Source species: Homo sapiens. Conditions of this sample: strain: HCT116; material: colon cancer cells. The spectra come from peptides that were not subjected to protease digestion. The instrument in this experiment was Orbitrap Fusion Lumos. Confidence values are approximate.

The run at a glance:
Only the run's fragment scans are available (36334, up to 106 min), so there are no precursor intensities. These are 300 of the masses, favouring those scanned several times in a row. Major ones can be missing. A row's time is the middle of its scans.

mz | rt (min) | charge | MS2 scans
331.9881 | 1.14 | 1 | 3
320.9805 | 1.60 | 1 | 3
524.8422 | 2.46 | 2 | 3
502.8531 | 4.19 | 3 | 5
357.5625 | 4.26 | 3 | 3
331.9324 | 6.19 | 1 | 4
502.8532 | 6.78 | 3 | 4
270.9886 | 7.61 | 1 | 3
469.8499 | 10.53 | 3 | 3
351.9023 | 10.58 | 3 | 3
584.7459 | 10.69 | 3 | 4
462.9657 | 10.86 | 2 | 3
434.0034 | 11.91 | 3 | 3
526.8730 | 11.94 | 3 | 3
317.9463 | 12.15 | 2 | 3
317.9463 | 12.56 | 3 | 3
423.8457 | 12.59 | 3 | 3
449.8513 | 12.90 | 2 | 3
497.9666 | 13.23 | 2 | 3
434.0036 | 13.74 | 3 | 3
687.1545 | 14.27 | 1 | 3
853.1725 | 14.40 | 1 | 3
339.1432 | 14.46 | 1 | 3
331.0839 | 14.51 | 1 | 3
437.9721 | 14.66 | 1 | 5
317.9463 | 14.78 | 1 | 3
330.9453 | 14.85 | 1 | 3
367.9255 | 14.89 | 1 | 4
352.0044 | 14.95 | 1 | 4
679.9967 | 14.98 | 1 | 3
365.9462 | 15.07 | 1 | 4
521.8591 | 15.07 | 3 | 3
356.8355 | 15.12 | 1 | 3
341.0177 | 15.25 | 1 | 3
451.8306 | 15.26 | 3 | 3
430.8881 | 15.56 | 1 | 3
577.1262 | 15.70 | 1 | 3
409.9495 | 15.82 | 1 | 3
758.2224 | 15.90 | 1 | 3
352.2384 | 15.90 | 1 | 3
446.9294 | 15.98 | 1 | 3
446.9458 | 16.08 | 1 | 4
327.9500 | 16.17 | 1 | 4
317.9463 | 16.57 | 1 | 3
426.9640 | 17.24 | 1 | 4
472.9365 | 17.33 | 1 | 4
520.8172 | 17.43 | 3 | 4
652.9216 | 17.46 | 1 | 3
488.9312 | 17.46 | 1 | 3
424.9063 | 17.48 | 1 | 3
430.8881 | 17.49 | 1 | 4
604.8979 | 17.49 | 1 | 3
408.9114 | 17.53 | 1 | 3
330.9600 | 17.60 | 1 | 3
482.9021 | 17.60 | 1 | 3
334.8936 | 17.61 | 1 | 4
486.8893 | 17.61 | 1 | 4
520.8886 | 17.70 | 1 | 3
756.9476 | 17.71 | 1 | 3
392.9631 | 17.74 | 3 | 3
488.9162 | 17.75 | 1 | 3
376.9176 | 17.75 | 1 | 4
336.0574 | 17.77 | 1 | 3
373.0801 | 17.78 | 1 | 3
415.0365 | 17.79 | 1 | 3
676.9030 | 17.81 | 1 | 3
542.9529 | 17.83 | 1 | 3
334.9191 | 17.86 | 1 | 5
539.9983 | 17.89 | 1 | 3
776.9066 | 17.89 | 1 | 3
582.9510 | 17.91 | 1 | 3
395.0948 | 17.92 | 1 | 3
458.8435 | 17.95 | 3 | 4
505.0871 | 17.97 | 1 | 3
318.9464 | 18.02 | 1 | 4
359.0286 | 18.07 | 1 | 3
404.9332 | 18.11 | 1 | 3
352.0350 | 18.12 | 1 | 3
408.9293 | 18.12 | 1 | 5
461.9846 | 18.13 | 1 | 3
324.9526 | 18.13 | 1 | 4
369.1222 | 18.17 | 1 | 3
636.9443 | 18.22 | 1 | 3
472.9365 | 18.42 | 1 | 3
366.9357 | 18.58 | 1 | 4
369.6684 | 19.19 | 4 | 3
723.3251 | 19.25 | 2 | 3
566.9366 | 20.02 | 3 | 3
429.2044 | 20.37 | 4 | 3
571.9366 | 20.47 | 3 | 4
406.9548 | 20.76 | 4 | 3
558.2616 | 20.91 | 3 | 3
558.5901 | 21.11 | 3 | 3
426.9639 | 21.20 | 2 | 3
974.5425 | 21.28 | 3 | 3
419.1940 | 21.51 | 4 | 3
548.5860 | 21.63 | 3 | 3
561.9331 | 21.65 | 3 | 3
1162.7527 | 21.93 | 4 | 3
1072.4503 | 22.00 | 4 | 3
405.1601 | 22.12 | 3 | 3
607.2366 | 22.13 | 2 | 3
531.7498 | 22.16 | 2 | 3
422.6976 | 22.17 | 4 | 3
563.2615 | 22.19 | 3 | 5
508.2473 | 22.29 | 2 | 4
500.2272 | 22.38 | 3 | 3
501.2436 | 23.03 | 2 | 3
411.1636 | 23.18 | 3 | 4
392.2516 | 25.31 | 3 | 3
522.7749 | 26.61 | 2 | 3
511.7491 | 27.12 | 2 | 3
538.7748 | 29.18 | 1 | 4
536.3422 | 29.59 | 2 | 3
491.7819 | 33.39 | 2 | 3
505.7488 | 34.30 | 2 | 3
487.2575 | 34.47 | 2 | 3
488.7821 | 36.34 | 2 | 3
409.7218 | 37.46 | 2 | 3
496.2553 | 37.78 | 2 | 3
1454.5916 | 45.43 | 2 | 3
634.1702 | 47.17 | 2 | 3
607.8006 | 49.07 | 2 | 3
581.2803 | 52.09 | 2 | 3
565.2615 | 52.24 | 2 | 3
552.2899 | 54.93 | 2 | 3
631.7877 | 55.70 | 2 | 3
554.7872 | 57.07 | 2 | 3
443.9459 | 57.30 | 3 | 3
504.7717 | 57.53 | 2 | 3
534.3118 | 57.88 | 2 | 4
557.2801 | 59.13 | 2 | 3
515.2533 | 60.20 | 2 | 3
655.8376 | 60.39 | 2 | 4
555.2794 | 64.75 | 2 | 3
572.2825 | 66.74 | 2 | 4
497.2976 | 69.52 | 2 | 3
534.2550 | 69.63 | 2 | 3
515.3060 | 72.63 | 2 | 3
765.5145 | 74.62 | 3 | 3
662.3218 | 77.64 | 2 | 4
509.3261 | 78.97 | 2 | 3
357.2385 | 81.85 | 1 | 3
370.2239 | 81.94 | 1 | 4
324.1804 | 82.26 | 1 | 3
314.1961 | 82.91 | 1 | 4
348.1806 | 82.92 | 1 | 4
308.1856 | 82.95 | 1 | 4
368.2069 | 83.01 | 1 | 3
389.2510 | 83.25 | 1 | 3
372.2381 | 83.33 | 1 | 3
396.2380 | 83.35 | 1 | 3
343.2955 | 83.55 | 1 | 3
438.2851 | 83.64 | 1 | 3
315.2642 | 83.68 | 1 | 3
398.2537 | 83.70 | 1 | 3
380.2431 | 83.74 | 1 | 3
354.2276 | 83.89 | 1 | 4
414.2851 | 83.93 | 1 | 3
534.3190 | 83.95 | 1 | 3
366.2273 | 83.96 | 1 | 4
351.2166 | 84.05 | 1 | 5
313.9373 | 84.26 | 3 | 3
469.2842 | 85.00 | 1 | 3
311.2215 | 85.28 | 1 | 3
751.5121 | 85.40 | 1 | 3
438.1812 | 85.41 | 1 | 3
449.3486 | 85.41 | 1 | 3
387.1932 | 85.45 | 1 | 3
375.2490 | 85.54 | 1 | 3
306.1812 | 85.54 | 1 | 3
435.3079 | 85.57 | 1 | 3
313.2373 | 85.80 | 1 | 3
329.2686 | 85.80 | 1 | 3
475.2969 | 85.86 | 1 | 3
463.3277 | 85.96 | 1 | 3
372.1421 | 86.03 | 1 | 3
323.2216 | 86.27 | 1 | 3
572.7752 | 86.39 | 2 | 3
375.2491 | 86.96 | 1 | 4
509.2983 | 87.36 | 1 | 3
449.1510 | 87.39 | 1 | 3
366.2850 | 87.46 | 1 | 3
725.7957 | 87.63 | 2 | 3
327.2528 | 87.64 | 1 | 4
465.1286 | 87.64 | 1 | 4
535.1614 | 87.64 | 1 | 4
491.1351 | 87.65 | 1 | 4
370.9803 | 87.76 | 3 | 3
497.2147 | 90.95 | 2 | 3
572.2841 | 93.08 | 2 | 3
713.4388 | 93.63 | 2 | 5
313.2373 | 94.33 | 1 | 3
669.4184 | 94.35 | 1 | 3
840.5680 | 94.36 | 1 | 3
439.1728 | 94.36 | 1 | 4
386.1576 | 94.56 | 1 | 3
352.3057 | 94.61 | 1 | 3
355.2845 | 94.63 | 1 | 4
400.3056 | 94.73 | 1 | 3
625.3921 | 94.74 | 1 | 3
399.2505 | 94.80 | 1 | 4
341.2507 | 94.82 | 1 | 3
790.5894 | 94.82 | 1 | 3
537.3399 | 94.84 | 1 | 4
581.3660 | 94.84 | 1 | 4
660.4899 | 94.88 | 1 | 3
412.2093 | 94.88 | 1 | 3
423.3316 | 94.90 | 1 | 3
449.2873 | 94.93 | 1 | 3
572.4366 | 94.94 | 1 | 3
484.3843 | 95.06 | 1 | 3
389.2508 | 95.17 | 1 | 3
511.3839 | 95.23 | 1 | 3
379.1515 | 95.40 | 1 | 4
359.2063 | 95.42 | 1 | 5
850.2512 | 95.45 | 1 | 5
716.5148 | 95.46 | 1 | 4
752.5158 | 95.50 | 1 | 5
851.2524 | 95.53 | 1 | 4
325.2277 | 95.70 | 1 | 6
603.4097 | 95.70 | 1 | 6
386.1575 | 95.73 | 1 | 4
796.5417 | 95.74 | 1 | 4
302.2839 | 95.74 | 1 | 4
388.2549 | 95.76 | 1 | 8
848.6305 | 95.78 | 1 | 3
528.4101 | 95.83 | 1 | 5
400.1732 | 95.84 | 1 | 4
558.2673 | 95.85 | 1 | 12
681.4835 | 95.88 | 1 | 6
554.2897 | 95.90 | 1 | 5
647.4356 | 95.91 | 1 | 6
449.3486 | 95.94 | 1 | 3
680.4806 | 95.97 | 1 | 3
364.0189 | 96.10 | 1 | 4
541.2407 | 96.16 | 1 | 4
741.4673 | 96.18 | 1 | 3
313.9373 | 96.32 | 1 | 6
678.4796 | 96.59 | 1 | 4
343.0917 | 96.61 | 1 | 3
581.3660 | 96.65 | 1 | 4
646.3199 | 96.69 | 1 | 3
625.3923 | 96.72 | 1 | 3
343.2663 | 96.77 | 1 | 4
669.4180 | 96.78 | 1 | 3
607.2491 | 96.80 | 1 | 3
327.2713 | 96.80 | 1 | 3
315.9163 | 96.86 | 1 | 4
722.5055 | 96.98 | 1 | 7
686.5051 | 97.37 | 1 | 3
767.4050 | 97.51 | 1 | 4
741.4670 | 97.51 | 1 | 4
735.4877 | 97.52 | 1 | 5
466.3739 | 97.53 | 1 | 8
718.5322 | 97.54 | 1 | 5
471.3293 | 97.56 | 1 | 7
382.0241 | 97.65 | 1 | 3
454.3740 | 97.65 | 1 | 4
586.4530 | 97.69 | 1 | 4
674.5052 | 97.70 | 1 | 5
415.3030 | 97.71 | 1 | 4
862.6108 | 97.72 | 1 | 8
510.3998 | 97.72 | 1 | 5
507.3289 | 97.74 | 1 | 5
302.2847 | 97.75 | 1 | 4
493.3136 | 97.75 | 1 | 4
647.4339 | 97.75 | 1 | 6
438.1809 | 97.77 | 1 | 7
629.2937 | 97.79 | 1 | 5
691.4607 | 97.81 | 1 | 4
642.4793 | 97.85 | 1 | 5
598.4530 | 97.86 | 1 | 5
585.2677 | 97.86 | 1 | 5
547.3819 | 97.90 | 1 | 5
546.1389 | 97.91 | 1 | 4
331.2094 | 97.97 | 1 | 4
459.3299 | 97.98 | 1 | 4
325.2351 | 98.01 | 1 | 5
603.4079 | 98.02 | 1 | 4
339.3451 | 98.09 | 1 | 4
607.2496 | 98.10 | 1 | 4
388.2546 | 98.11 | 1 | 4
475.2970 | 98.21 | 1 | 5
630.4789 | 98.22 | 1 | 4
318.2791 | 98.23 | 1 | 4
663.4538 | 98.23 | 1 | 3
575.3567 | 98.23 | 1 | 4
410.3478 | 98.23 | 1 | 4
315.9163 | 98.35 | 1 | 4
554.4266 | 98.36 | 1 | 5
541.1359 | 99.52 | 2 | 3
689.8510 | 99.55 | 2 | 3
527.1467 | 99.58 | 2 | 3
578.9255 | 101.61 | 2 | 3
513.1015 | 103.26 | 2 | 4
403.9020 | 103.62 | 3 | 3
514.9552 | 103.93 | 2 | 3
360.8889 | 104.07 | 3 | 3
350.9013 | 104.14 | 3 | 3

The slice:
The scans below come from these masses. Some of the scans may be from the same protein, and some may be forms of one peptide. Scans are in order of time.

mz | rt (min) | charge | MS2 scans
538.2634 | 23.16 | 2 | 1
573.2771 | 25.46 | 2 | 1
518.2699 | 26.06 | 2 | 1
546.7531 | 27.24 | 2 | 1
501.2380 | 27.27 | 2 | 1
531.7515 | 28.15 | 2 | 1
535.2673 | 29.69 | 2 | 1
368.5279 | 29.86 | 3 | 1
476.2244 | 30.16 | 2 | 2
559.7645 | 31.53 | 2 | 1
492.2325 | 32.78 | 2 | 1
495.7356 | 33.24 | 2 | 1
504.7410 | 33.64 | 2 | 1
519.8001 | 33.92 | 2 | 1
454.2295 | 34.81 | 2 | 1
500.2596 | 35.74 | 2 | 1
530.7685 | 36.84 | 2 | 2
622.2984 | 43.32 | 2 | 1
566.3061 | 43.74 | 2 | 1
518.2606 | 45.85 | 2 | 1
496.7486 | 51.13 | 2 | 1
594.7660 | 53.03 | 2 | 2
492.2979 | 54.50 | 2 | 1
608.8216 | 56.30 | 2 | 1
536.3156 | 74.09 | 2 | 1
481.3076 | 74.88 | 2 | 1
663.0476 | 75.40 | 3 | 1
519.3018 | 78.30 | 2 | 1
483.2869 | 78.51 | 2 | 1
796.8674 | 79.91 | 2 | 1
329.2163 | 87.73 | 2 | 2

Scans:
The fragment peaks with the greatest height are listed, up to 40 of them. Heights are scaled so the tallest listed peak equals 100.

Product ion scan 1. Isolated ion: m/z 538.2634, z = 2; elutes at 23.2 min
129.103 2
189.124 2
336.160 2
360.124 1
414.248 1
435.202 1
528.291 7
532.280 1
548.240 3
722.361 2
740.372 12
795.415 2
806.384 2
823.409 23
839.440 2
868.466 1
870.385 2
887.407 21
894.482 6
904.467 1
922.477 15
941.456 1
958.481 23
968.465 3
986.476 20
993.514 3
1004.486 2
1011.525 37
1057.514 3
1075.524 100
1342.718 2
Ion assignments:
189.124,y2
336.160,y3
548.240,y5
414.248,b3
528.291,b4
740.372,b6
887.407,b7
986.476,b8
722.361,b6-H2O
823.409,b7-CH4SO
870.385,b7-NH3
435.202,b7-H2O²⁺
922.477,b8-CH4SO
968.465,b8-H2O
958.481,a8
1075.524,prec
360.124,int(PDM[Oxidation])
Candidates, best first: {"REKNPDM[Oxidation]VA": 0.99}
Protein: Eukaryotic translation initiation factor 2 subunit 2 (EIF2S2, P20042)

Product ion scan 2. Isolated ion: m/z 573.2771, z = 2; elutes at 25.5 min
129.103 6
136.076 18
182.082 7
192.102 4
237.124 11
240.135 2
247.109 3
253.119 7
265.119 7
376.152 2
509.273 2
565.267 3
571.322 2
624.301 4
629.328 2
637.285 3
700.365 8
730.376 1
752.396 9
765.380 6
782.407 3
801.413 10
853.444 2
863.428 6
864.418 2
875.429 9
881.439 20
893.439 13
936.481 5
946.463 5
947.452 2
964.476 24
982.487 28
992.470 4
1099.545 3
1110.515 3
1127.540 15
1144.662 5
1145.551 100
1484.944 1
Ion assignments:
182.082,y1
253.119,y2
509.273,y4
624.301,y5
752.396,y6
881.439,y7
982.487,y8
265.119,b2
637.285,b5
765.380,b6
893.439,b7
964.476,b8
863.428,y7-H2O
864.418,y7-NH3
247.109,b2-H2O
376.152,b3-H2O
875.429,b7-H2O
946.463,b8-H2O
947.452,b8-NH3
237.124,a2
936.481,a8
1145.551,prec
136.076,imm(Y)
Candidates, best first: {"YTEKDKQAY": 0.99}
Protein: Uridine phosphorylase 1 (UPP1, Q16831)

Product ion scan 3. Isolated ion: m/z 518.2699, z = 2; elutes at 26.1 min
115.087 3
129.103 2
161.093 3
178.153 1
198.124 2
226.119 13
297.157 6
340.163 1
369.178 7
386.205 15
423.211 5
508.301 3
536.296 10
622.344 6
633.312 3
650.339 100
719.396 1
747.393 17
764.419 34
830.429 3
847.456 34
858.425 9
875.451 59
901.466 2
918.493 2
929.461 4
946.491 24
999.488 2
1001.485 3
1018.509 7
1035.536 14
Ion assignments:
161.093,y2
386.205,y4
423.211,b3
536.296,b4
650.339,b5
747.393,b6
875.451,b7
946.491,b8
369.178,y4-NH3
633.312,b5-NH3
858.425,b7-NH3
929.461,b8-NH3
508.301,a4
622.344,a5
719.396,a6
847.456,a7
918.493,a8
1035.536,prec
198.124,int(PQ-CO)
226.119,int(PQ)
297.157,int(PQA)
340.163,int(NPQ)
Candidates, best first: {"REHLNPQAA": 0.99}
Protein: Transformation/transcription domain-associated protein (TRRAP, Q9Y4A5)

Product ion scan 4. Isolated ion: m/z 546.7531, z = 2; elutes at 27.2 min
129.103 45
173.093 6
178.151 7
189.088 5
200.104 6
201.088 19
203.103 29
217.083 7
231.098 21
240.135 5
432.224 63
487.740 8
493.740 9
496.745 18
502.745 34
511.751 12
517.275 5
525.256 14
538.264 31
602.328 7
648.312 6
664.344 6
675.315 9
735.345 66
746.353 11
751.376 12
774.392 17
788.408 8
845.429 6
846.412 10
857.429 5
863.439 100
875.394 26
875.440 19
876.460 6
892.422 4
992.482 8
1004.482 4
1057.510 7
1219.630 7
Ion assignments:
892.422,y9
201.088,b2
675.315,b7
746.353,b8
875.394,b9
200.104,y2-H2O
173.093,a2
Candidates, best first: {"AEKAGMSAEQA": 0.90}
Protein: Glutathione S-transferase kappa 1 (GSTK1, Q9Y2Q3)
Likely interfering peptide: TEKSRWSEA (2+, m/z 547.27): b2 231.098, b5 602.328, y5 648.312, y6 735.345, b6 788.408, y7 863.439, b7 875.440, y8 992.482, b8 1004.482

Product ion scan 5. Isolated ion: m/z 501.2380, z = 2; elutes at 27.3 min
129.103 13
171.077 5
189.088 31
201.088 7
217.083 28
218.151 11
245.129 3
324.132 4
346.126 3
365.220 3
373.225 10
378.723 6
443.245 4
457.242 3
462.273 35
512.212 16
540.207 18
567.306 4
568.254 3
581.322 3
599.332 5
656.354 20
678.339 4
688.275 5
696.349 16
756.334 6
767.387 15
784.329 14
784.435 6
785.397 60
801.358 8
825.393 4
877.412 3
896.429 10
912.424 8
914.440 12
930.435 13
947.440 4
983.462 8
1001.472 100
Ion assignments:
218.151,y2
365.220,y3
462.273,y4
599.332,y5
656.354,y6
785.397,y7
914.440,y8
217.083,b2
346.126,b3
540.207,b5
784.329,b7
912.424,b8
767.387,y7-H2O
896.429,y8-H2O
189.088,a2
512.212,a5
756.334,a7
1001.472,prec
245.129,int(PF)
324.132,int(EGH)
373.225,int(PFK)
Candidates, best first: {"SEEGHPFKA": 0.95}
Protein: Reticulon-3 (RTN3, O95197)

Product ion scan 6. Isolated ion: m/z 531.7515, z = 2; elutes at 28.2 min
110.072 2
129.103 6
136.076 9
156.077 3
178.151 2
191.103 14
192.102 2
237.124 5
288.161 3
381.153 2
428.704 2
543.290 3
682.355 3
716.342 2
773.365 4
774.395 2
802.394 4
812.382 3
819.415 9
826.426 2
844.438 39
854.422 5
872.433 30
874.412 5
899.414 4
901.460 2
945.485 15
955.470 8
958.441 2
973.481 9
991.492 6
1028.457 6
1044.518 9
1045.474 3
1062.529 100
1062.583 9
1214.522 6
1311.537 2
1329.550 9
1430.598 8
Ion assignments:
156.077,y1
682.355,y6
819.415,y7
381.153,b3
802.394,y7-NH3
110.072,imm(H)
Candidates, best first: {"NEHLQVEGH": 0.90}
Protein: Ferroptosis suppressor protein 1 (AIFM2, Q9BRQ8)

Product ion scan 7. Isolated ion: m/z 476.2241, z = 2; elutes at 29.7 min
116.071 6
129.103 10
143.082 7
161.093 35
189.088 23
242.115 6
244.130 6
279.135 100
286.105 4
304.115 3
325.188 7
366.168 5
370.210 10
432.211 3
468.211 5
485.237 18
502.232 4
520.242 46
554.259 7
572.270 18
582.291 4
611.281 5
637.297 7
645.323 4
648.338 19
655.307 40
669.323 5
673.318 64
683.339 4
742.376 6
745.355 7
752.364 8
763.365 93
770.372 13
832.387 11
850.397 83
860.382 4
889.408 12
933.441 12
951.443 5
Ion assignments:
279.135,y2
366.168,y3
520.242,y5
648.338,y6
763.365,y7
850.397,y8
189.088,b2
304.115,b3
432.211,b4
673.318,b7
770.372,b8
502.232,y5-H2O
745.355,y7-H2O
832.387,y8-H2O
286.105,b3-H2O
655.307,b7-H2O
752.364,b8-H2O
161.093,a2
645.323,a7
742.376,a8
951.443,prec
242.115,int(PGS)
244.130,int(DK)
370.210,int(KPGS)
Candidates, best first: {"TSDKPGSPY": 0.99}
Protein: Long-chain-fatty-acid--CoA ligase 4 (ACSL4, O60488)

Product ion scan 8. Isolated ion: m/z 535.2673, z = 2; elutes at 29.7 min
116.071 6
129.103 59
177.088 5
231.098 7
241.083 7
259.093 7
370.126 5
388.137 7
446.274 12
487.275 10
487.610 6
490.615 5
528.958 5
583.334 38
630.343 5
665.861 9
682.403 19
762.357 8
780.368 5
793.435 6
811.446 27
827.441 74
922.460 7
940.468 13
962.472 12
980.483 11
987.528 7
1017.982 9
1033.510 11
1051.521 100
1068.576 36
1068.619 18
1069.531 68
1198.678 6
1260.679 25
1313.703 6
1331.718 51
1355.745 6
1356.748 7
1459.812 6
Ion assignments:
177.088,y2
446.274,y4
583.334,y5
682.403,y6
811.446,y7
259.093,b2
388.137,b3
780.368,b6
980.483,b8
793.435,y7-H2O
241.083,b2-H2O
370.126,b3-H2O
762.357,b6-H2O
962.472,b8-H2O
231.098,a2
1069.531,prec
Candidates, best first: {"EEEVHRLSA": 0.99}
Protein: Golgin subfamily B member 1 (GOLGB1, Q14789)

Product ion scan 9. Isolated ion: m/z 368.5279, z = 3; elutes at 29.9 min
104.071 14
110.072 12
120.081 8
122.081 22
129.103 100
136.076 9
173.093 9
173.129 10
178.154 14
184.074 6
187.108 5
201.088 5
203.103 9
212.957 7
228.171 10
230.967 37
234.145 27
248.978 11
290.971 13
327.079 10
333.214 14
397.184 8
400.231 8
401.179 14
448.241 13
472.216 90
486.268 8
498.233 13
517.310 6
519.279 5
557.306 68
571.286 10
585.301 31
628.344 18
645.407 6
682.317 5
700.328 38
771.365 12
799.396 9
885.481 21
Ion assignments:
234.145,y2
333.214,y3
448.241,y4
519.279,y5
201.088,b2
472.216,b4
585.301,b5
771.365,b7
885.481,y8-H2O
173.093,a2
557.306,a5
401.179,int(ERD)
Candidates, best first: {"AERDLADVKS": 0.99}
Protein: Transcription factor 7-like 2 (TCF7L2, Q9NQB0)

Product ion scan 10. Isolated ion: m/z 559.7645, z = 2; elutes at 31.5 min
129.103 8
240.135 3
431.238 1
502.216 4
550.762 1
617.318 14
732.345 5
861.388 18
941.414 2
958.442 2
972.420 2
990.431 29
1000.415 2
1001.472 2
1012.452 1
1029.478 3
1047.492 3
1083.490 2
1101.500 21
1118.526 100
Ion assignments:
431.238,y4
617.318,y5
732.345,y6
861.388,y7
990.431,y8
502.216,b4
958.442,b7
1029.478,b8
972.420,y8-H2O
240.135,b2-H2O
941.414,b7-NH3
1012.452,b8-NH3
550.762,prec-H2O²⁺
1118.526,prec
Candidates, best first: {"KEEDWRNAA": 0.99}
Protein: COP9 signalosome complex subunit 4 (COPS4, Q9BT78)

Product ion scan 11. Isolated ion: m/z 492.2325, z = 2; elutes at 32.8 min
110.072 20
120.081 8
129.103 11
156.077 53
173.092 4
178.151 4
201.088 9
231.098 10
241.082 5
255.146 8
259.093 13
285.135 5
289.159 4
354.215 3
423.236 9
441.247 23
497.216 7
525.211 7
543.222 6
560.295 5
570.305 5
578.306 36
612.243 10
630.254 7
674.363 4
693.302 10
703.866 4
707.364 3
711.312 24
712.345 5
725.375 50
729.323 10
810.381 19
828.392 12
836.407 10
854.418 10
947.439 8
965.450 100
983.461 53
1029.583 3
Ion assignments:
156.077,y1
255.146,y2
354.215,y3
441.247,y4
578.306,y5
725.375,y6
854.418,y7
259.093,b2
543.222,b4
630.254,b5
729.323,b6
828.392,b7
423.236,y4-H2O
560.295,y5-H2O
707.364,y6-H2O
836.407,y7-H2O
241.082,b2-H2O
525.211,b4-H2O
612.243,b5-H2O
711.312,b6-H2O
810.381,b7-H2O
231.098,a2
983.461,prec
285.135,int(FH)
110.072,imm(H)
120.081,imm(F)
Candidates, best first: {"EEFHSVVH": 0.99}
Protein: Dystonin (DST, Q03001)

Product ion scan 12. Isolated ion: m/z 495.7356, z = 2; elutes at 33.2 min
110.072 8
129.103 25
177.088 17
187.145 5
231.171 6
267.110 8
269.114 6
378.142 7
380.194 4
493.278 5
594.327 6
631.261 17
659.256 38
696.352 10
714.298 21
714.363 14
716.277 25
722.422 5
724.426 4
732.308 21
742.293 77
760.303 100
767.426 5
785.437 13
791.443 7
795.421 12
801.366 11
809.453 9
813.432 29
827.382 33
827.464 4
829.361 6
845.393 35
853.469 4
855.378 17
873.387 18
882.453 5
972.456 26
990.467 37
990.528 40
Ion assignments:
231.171,y2
378.142,b3
659.256,b6
760.303,b7
873.387,b8
742.293,b7-H2O
855.378,b8-H2O
631.261,a6
732.308,a7
845.393,a8
990.467,prec
110.072,imm(H)
Candidates, best first: {"[Gln->pyro-Glu]-QEHSGHTIV": 0.99}
Protein: Tripartite motif-containing protein 16 (TRIM16, O95361)
Likely interfering peptide: HEILTKSY (2+, m/z 495.77): b2 267.110, y2 269.114, b3 380.194, b4 493.278, b5 594.327, b6 722.422, y6 724.426, b7 809.453, y7 853.469

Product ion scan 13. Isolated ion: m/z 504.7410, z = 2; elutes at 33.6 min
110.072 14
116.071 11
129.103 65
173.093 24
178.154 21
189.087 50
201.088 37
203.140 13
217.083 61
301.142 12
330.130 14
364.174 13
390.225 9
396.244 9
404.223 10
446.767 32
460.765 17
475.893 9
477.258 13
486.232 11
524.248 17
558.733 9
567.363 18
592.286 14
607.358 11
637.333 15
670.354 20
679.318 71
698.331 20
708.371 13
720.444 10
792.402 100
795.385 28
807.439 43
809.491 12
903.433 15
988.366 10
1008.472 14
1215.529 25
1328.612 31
Ion assignments:
364.174,y3
477.258,y4
592.286,y5
679.318,y6
792.402,y7
217.083,b2
903.433,y8-H2O
189.087,a2
1008.472,prec
110.072,imm(H)
Candidates, best first: {"SELSDLHAH": 0.95}
Protein: Hemoglobin subunit alpha (HBA, P01966, Bos taurus) (or a close relative), a common contaminant
Likely interfering peptide: AEELHKVIA (2+, m/z 505.29): b2 201.088, y2 203.140, b3 330.130, y5 567.363, b6 708.371, b7 807.439, y7 809.491

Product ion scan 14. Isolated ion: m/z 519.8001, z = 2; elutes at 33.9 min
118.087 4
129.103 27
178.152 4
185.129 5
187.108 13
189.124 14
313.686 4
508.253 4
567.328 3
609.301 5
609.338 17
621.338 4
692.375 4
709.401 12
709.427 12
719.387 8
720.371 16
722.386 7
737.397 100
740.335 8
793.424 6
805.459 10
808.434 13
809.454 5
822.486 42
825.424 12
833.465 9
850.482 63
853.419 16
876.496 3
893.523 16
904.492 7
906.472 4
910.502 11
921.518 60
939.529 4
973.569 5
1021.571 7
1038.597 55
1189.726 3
Ion assignments:
118.087,y1
189.124,y2
567.328,y5
809.454,y7
910.502,y8
609.338,b5
737.397,b6
850.482,b7
921.518,b8
719.387,b6-H2O
720.371,b6-NH3
904.492,b8-NH3
709.401,a6
822.486,a7
893.523,a8
1038.597,prec
185.129,int(IA)
508.253,int(IEHQ)
Candidates, best first: {"KTIEHQIAV": 0.99}
Protein: Transcription factor 7-like 2 (TCF7L2, Q9NQB0)

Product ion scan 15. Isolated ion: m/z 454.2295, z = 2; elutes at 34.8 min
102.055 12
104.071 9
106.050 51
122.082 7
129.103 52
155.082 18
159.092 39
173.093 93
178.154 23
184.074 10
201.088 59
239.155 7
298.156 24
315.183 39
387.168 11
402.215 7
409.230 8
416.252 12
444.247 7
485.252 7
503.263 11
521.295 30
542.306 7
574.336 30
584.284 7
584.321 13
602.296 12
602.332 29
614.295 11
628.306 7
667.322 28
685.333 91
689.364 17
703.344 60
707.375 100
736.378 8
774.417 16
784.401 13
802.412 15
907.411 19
Ion assignments:
106.050,y1
521.295,y5
707.375,y6
201.088,b2
387.168,b3
602.296,b5
703.344,b6
802.412,b7
689.364,y6-H2O
584.284,b5-H2O
685.333,b6-H2O
784.401,b7-H2O
173.093,a2
774.417,a7
315.183,int(WK)
402.215,int(WKS)
416.252,int(KSTV)
503.263,int(WKST)
102.055,imm(E)
159.092,imm(W)
Candidates, best first: {"AEWKSTVS": 0.99}
Protein: Isoleucine--tRNA ligase, cytoplasmic (IARS1, P41252)

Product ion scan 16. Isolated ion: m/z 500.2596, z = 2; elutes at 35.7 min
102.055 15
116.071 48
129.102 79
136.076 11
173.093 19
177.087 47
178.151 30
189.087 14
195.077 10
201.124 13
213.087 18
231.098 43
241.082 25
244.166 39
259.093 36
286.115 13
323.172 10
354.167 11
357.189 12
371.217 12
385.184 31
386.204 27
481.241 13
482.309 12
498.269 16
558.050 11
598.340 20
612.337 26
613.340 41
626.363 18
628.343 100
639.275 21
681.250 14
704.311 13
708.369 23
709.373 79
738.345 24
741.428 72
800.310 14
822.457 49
Ion assignments:
116.071,y1
244.166,y2
628.343,y6
741.428,y7
371.217,y7²⁺
259.093,b2
241.082,b2-H2O
354.167,b3-H2O
639.275,b6-H2O
738.345,b7-H2O
102.055,a1
231.098,a2
286.115,int(GNN)
385.184,int(GNNV)
Candidates, best first: {"EELGNNVKP": 0.99}
Protein: 2-hydroxyacyl-CoA lyase 1 (HACL1, Q9UJ83)

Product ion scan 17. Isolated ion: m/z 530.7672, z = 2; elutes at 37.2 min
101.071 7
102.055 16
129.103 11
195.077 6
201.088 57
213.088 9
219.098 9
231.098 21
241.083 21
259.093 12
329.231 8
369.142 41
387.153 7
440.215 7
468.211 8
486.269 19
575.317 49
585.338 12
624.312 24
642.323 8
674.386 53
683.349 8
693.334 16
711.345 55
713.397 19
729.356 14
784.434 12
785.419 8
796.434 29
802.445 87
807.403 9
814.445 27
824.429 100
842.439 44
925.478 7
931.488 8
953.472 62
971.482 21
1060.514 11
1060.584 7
Ion assignments:
219.098,y2
575.317,y5
674.386,y6
802.445,y7
931.488,y8
259.093,b2
387.153,b3
642.323,b5
729.356,b6
842.439,b7
971.482,b8
201.088,y2-H2O
784.434,y7-H2O
785.419,y7-NH3
241.083,b2-H2O
369.142,b3-H2O
468.211,b4-H2O
624.312,b5-H2O
711.345,b6-H2O
824.429,b7-H2O
953.472,b8-H2O
102.055,a1
231.098,a2
814.445,a7
486.269,int(RSLE)
101.071,imm(Q)
Candidates, best first: {"EEQVRSLEA": 0.99}
Protein: Transcription factor AP-4 (TFAP4, Q01664)

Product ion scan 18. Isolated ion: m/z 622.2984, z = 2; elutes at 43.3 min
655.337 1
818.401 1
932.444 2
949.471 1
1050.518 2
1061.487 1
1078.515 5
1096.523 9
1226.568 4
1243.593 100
Ion assignments:
949.471,b7
1078.515,b8
655.337,b5-NH3
818.401,b6-NH3
932.444,b7-NH3
1061.487,b8-NH3
1050.518,a8
1243.593,prec
Candidates, best first: {"RRMEVYNEF": 0.90}
Protein: Probable ATP-dependent RNA helicase DDX10 (DDX10, Q13206)

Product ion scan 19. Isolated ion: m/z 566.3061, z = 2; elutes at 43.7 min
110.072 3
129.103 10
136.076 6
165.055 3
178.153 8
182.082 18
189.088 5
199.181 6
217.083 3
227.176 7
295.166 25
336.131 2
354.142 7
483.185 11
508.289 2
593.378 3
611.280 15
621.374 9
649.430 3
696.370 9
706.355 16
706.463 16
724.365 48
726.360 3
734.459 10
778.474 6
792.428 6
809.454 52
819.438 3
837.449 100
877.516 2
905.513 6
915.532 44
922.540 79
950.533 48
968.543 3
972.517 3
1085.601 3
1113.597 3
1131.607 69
Ion assignments:
182.082,y1
295.166,y2
649.430,y5
778.474,y6
915.532,y7
217.083,b2
354.142,b3
483.185,b4
611.280,b5
724.365,b6
837.449,b7
950.533,b8
336.131,b3-H2O
706.355,b6-H2O
819.438,b7-H2O
189.088,a2
696.370,a6
809.454,a7
922.540,a8
1131.607,prec
199.181,int(II-CO)
227.176,int(II)
508.289,int(HEKI)
110.072,imm(H)
136.076,imm(Y)
Candidates, best first: {"SEHEKIILY": 0.99}
Protein: ATPase PAAT (PAAT, Q9H8K7)

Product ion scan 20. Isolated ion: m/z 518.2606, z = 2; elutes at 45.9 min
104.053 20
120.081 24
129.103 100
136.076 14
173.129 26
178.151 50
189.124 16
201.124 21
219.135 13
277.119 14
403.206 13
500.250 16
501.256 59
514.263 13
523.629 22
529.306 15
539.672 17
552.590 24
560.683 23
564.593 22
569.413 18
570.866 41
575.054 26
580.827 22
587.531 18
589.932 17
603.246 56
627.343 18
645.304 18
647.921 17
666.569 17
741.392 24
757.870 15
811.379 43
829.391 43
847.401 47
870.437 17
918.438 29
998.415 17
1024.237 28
Ion assignments: nothing assigned
Candidates, best first: unidentified

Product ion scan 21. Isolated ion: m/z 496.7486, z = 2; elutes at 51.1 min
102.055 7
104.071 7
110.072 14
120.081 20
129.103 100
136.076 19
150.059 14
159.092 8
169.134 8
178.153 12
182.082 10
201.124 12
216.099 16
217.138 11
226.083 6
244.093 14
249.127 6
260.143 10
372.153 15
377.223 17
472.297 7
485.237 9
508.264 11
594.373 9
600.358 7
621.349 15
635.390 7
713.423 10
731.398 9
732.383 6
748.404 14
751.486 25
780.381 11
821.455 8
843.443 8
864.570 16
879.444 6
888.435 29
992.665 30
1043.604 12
Ion assignments:
150.059,y1
249.127,y2
377.223,y3
508.264,y4
621.349,y5
244.093,b2
372.153,b3
485.237,b4
843.443,b7
732.383,y6-NH3
226.083,b2-H2O
216.099,a2
472.297,int(LMKV)
102.055,imm(E)
Candidates, best first: {"NEQLMKVM": 0.99}
Protein: Centromere protein F (CENPF, P49454)

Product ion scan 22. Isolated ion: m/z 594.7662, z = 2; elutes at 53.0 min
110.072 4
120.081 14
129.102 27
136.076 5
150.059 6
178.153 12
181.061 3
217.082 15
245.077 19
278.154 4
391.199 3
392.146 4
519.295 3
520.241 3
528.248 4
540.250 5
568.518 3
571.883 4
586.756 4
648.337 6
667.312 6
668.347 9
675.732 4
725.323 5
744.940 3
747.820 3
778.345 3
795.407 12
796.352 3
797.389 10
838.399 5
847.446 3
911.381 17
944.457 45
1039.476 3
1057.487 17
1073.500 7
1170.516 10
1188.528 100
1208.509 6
Ion assignments:
150.059,y1
278.154,y2
540.250,y4
668.347,y5
797.389,y6
944.457,y7
1073.500,y8
245.077,b2
392.146,b3
796.352,b6
911.381,b7
1039.476,b8
520.241,b8²⁺
528.248,y8-H2O²⁺
778.345,b6-H2O
217.082,a2
1188.528,prec
391.199,int(KFD)
519.295,int(KFDK)
120.081,imm(F)
Candidates, best first: {"DEFEKFDKM": 0.99}
Protein: ATP-dependent RNA helicase DHX33 (DHX33, Q9H6R0)

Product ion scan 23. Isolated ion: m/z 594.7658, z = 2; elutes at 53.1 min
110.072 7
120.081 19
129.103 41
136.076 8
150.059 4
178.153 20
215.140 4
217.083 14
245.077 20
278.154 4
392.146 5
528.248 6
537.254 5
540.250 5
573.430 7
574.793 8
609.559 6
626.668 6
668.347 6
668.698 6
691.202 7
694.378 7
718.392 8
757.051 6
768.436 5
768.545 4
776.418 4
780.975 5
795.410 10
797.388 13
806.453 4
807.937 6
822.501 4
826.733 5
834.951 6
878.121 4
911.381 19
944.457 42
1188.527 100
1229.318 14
The same precursor as scan 22 and at about the same time. Shared peaks include scan 22's b3, b7, y1, y2, y4, y5, y6 and y7.
Ion assignments:
150.059,y1
278.154,y2
540.250,y4
668.347,y5
797.388,y6
944.457,y7
537.254,y8²⁺
245.077,b2
392.146,b3
911.381,b7
528.248,y8-H2O²⁺
217.083,a2
1188.527,prec
120.081,imm(F)
Candidates, best first: {"DEFEKFDKM": 0.99}
Protein: ATP-dependent RNA helicase DHX33 (DHX33, Q9H6R0)

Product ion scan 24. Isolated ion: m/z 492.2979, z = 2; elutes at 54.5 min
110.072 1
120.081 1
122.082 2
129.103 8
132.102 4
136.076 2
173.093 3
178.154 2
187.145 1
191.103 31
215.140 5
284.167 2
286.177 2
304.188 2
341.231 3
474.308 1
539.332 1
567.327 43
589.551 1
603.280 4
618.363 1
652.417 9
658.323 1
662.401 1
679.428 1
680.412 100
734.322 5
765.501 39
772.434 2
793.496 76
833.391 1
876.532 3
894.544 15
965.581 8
Ion assignments:
191.103,y2
304.188,y3
341.231,b3
567.327,b5
284.167,b5²⁺
680.412,b6
793.496,b7
894.544,b8
173.093,y2-H2O
286.177,y3-H2O
662.401,b6-H2O
876.532,b8-H2O
539.332,a5
652.417,a6
765.501,a7
187.145,int(IT-CO)
215.140,int(IT)
Candidates, best first: {"RLAPEIITA": 0.99}
Protein: Inactive tyrosine-protein kinase PEAK1 (PEAK1, Q9H792)

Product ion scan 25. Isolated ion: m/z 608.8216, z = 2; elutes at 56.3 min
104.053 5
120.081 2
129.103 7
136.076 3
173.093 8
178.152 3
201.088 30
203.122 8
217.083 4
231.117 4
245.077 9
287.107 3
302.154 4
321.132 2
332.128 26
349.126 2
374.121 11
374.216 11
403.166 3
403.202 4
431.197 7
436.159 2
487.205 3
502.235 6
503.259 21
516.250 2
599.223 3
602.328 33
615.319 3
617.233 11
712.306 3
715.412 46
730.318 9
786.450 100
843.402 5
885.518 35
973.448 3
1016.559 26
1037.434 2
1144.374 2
Ion assignments:
374.216,y3
503.259,y4
602.328,y5
715.412,y6
786.450,y7
885.518,y8
1016.559,y9
201.088,b2
332.128,b3
431.197,b4
502.235,b5
615.319,b6
173.093,a2
403.202,a4
203.122,int(MV-CO)
231.117,int(MV)
302.154,int(MVA)
104.053,imm(M)
Candidates, best first: {"AEMVALVEQRA": 0.99}
Protein: F-box only protein 46 (FBXO46, Q6PJ61)

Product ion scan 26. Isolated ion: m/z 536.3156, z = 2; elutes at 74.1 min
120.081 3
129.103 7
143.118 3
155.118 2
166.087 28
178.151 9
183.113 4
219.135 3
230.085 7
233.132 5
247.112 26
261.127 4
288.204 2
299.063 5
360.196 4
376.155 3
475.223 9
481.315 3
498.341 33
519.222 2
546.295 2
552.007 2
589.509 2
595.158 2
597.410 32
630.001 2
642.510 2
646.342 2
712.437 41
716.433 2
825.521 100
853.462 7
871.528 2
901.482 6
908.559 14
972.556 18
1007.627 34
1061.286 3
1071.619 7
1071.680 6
Ion assignments:
288.204,y2
498.341,y4
597.410,y5
712.437,y6
825.521,y7
972.556,y8
247.112,b2
360.196,b3
475.223,b4
481.315,y4-NH3
908.559,y8-CH4SO
183.113,b2-CH4SO
1071.619,prec
233.132,int(M[Oxidation]L-CO)
261.127,int(M[Oxidation]L)
376.155,int(M[Oxidation]LD)
Candidates, best first: {"VM[Oxidation]LDVPIRL": 0.99}
Protein: Ras GTPase-activating protein nGAP (RASAL2, Q9UJF2)

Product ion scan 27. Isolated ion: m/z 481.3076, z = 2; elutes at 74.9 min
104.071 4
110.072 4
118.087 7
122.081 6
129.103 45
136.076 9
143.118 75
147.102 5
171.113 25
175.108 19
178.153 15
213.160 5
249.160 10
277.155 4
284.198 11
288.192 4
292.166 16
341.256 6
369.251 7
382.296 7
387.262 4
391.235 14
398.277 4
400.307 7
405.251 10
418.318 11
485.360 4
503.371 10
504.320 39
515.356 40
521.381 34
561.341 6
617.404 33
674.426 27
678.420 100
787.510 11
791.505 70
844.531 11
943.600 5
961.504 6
Ion assignments:
118.087,y1
175.108,y2
288.192,y3
387.262,y4
515.356,y5
678.420,y6
791.505,y7
171.113,b2
284.198,b3
674.426,b6
787.510,b7
844.531,b8
369.251,y4-H2O
143.118,a2
213.160,int(VL)
249.160,int(LY-CO)
277.155,int(LY)
292.166,int(YK)
341.256,int(KVL)
391.235,int(YKV)
398.277,int(KVLG)
405.251,int(LYK)
504.320,int(LYKV)
136.076,imm(Y)
Candidates, best first: {"GLLYKVLGV": 0.99}
Protein: Solute carrier organic anion transporter family member 4A1 (SLCO4A1, Q96BD0)

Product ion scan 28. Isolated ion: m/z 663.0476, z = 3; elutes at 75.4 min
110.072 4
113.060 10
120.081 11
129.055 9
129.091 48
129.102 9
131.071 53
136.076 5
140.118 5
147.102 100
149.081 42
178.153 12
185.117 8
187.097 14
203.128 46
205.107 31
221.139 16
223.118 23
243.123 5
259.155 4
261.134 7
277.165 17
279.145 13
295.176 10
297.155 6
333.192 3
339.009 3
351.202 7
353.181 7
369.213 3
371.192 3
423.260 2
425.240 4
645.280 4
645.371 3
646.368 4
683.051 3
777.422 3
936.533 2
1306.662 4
Ion assignments: nothing assigned
Candidates, best first: no peptide assigned

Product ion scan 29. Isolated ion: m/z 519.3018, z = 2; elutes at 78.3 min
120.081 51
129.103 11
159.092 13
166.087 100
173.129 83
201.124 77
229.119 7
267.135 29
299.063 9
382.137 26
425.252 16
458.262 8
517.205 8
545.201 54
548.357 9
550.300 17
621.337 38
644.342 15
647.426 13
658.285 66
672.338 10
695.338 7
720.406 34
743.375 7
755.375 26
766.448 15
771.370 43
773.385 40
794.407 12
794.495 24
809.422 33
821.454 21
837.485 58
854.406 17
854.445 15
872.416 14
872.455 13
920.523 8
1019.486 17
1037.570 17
Ion assignments:
425.252,y4
766.448,y7
837.485,y8
201.124,b2
821.454,b8
920.523,b9
173.129,a2
Candidates, best first: {"SLAELVHAVV": 0.99}
Protein: Sestrin-1 (SESN1, Q9Y6P5)

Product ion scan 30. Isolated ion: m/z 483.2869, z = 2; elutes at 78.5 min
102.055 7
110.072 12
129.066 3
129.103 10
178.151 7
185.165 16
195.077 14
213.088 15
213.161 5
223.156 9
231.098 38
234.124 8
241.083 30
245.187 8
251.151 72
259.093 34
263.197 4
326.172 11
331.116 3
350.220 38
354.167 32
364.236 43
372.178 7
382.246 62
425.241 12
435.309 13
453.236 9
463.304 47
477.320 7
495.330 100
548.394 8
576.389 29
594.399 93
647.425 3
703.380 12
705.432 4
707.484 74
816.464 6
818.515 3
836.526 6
Ion assignments:
245.187,y2
382.246,y3
495.330,y4
594.399,y5
707.484,y6
836.526,y7
259.093,b2
372.178,b3
364.236,y3-H2O
477.320,y4-H2O
818.515,y7-H2O
241.083,b2-H2O
354.167,b3-H2O
453.236,b4-H2O
703.380,b6-H2O
816.464,b7-H2O
102.055,a1
231.098,a2
185.165,int(LV-CO)
213.161,int(LV)
223.156,int(LH-CO)
251.151,int(LH)
350.220,int(VLH)
463.304,int(LVLH)
110.072,imm(H)
Candidates, best first: {"EELVLHLL": 0.99}
Protein: Probable ATP-dependent RNA helicase DDX10 (DDX10, Q13206)

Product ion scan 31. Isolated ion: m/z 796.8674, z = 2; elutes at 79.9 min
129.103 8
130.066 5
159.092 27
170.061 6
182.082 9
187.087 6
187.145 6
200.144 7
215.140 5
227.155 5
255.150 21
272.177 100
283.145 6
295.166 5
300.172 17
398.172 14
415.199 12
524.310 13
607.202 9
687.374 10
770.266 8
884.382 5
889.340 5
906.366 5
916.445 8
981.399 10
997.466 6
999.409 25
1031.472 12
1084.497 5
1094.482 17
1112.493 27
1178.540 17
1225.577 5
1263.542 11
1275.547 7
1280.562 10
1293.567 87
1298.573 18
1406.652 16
Ion assignments:
182.082,y1
295.166,y2
524.310,y4
687.374,y5
916.445,y7
1031.472,y8
1178.540,y9
1293.567,y10
1406.652,y11
300.172,b2
415.199,b3
906.366,b7
1298.573,b10
1275.547,y10-H2O
889.340,b7-NH3
1280.562,b10-H2O
272.177,a2
187.145,int(TL-CO)
215.140,int(TL)
159.092,imm(W)
Candidates, best first: {"WIDFDNDYKTLY": 0.99}
Protein: Isoleucine--tRNA ligase, cytoplasmic (IARS1, P41252)

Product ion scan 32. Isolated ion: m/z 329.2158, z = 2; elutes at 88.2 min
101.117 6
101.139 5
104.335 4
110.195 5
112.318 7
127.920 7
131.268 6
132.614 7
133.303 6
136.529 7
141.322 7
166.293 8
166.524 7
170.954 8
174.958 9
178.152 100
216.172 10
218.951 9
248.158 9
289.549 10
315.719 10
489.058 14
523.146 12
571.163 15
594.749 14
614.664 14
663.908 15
Ion assignments: nothing assigned
Candidates, best first: not identified

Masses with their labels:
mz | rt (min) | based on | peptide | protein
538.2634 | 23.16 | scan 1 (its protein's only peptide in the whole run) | REKNPDM[Oxidation]VA | EIF2S2 (rests on one peptide)
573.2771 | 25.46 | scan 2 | YTEKDKQAY | UPP1
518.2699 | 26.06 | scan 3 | REHLNPQAA | TRRAP
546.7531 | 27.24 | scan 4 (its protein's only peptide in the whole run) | AEKAGMSAEQA | GSTK1 (rests on one peptide)
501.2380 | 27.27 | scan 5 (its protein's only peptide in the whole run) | SEEGHPFKA | RTN3 (rests on one peptide)
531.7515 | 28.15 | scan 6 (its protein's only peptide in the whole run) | NEHLQVEGH | AIFM2 (rests on one peptide)
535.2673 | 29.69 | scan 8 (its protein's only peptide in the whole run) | EEEVHRLSA | GOLGB1 (rests on one peptide)
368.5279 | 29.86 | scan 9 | AERDLADVKS | TCF7L2
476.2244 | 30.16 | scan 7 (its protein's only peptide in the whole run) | TSDKPGSPY | ACSL4 (rests on one peptide)
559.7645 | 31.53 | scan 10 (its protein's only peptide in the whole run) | KEEDWRNAA | COPS4 (rests on one peptide)
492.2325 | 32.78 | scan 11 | EEFHSVVH | DST
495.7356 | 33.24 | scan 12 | [Gln->pyro-Glu]-QEHSGHTIV | TRIM16
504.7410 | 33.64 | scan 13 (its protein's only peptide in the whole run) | SELSDLHAH | HBA of Bos taurus (or a close relative), a contaminant (rests on one peptide)
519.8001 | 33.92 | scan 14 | KTIEHQIAV | TCF7L2
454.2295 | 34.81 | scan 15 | AEWKSTVS | IARS1
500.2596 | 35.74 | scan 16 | EELGNNVKP | HACL1
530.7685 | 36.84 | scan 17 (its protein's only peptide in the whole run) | EEQVRSLEA | TFAP4 (rests on one peptide)
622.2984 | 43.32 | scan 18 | RRMEVYNEF | DDX10
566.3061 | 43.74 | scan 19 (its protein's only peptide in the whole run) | SEHEKIILY | PAAT (rests on one peptide)
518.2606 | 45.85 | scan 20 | unassigned | -
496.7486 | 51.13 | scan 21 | NEQLMKVM | CENPF
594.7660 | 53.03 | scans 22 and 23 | DEFEKFDKM | DHX33
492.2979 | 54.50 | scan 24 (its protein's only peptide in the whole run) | RLAPEIITA | PEAK1 (rests on one peptide)
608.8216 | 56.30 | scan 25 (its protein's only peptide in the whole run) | AEMVALVEQRA | FBXO46 (rests on one peptide)
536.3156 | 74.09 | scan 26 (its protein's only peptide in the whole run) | VM[Oxidation]LDVPIRL | RASAL2 (rests on one peptide)
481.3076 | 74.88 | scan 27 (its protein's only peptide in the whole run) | GLLYKVLGV | SLCO4A1 (rests on one peptide)
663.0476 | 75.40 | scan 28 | unassigned | -
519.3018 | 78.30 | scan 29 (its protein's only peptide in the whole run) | SLAELVHAVV | SESN1 (rests on one peptide)
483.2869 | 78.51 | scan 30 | EELVLHLL | DDX10
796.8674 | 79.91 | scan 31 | WIDFDNDYKTLY | IARS1
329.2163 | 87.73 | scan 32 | unassigned | -

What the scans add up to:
- Scans 9 and 14: 2 peptides of Transcription factor 7-like 2 (TCF7L2, Q9NQB0). These scans cover residues 37-46 and 141-149 of its 619 residues.
- Scans 15 and 31: 2 peptides of Isoleucine--tRNA ligase, cytoplasmic (IARS1, P41252). These scans cover residues 129-136 and 141-152 of its 1262 residues.
- Scans 18 and 30: 2 peptides of Probable ATP-dependent RNA helicase DDX10 (DDX10, Q13206). These scans cover residues 353-361 and 864-871 of its 875 residues.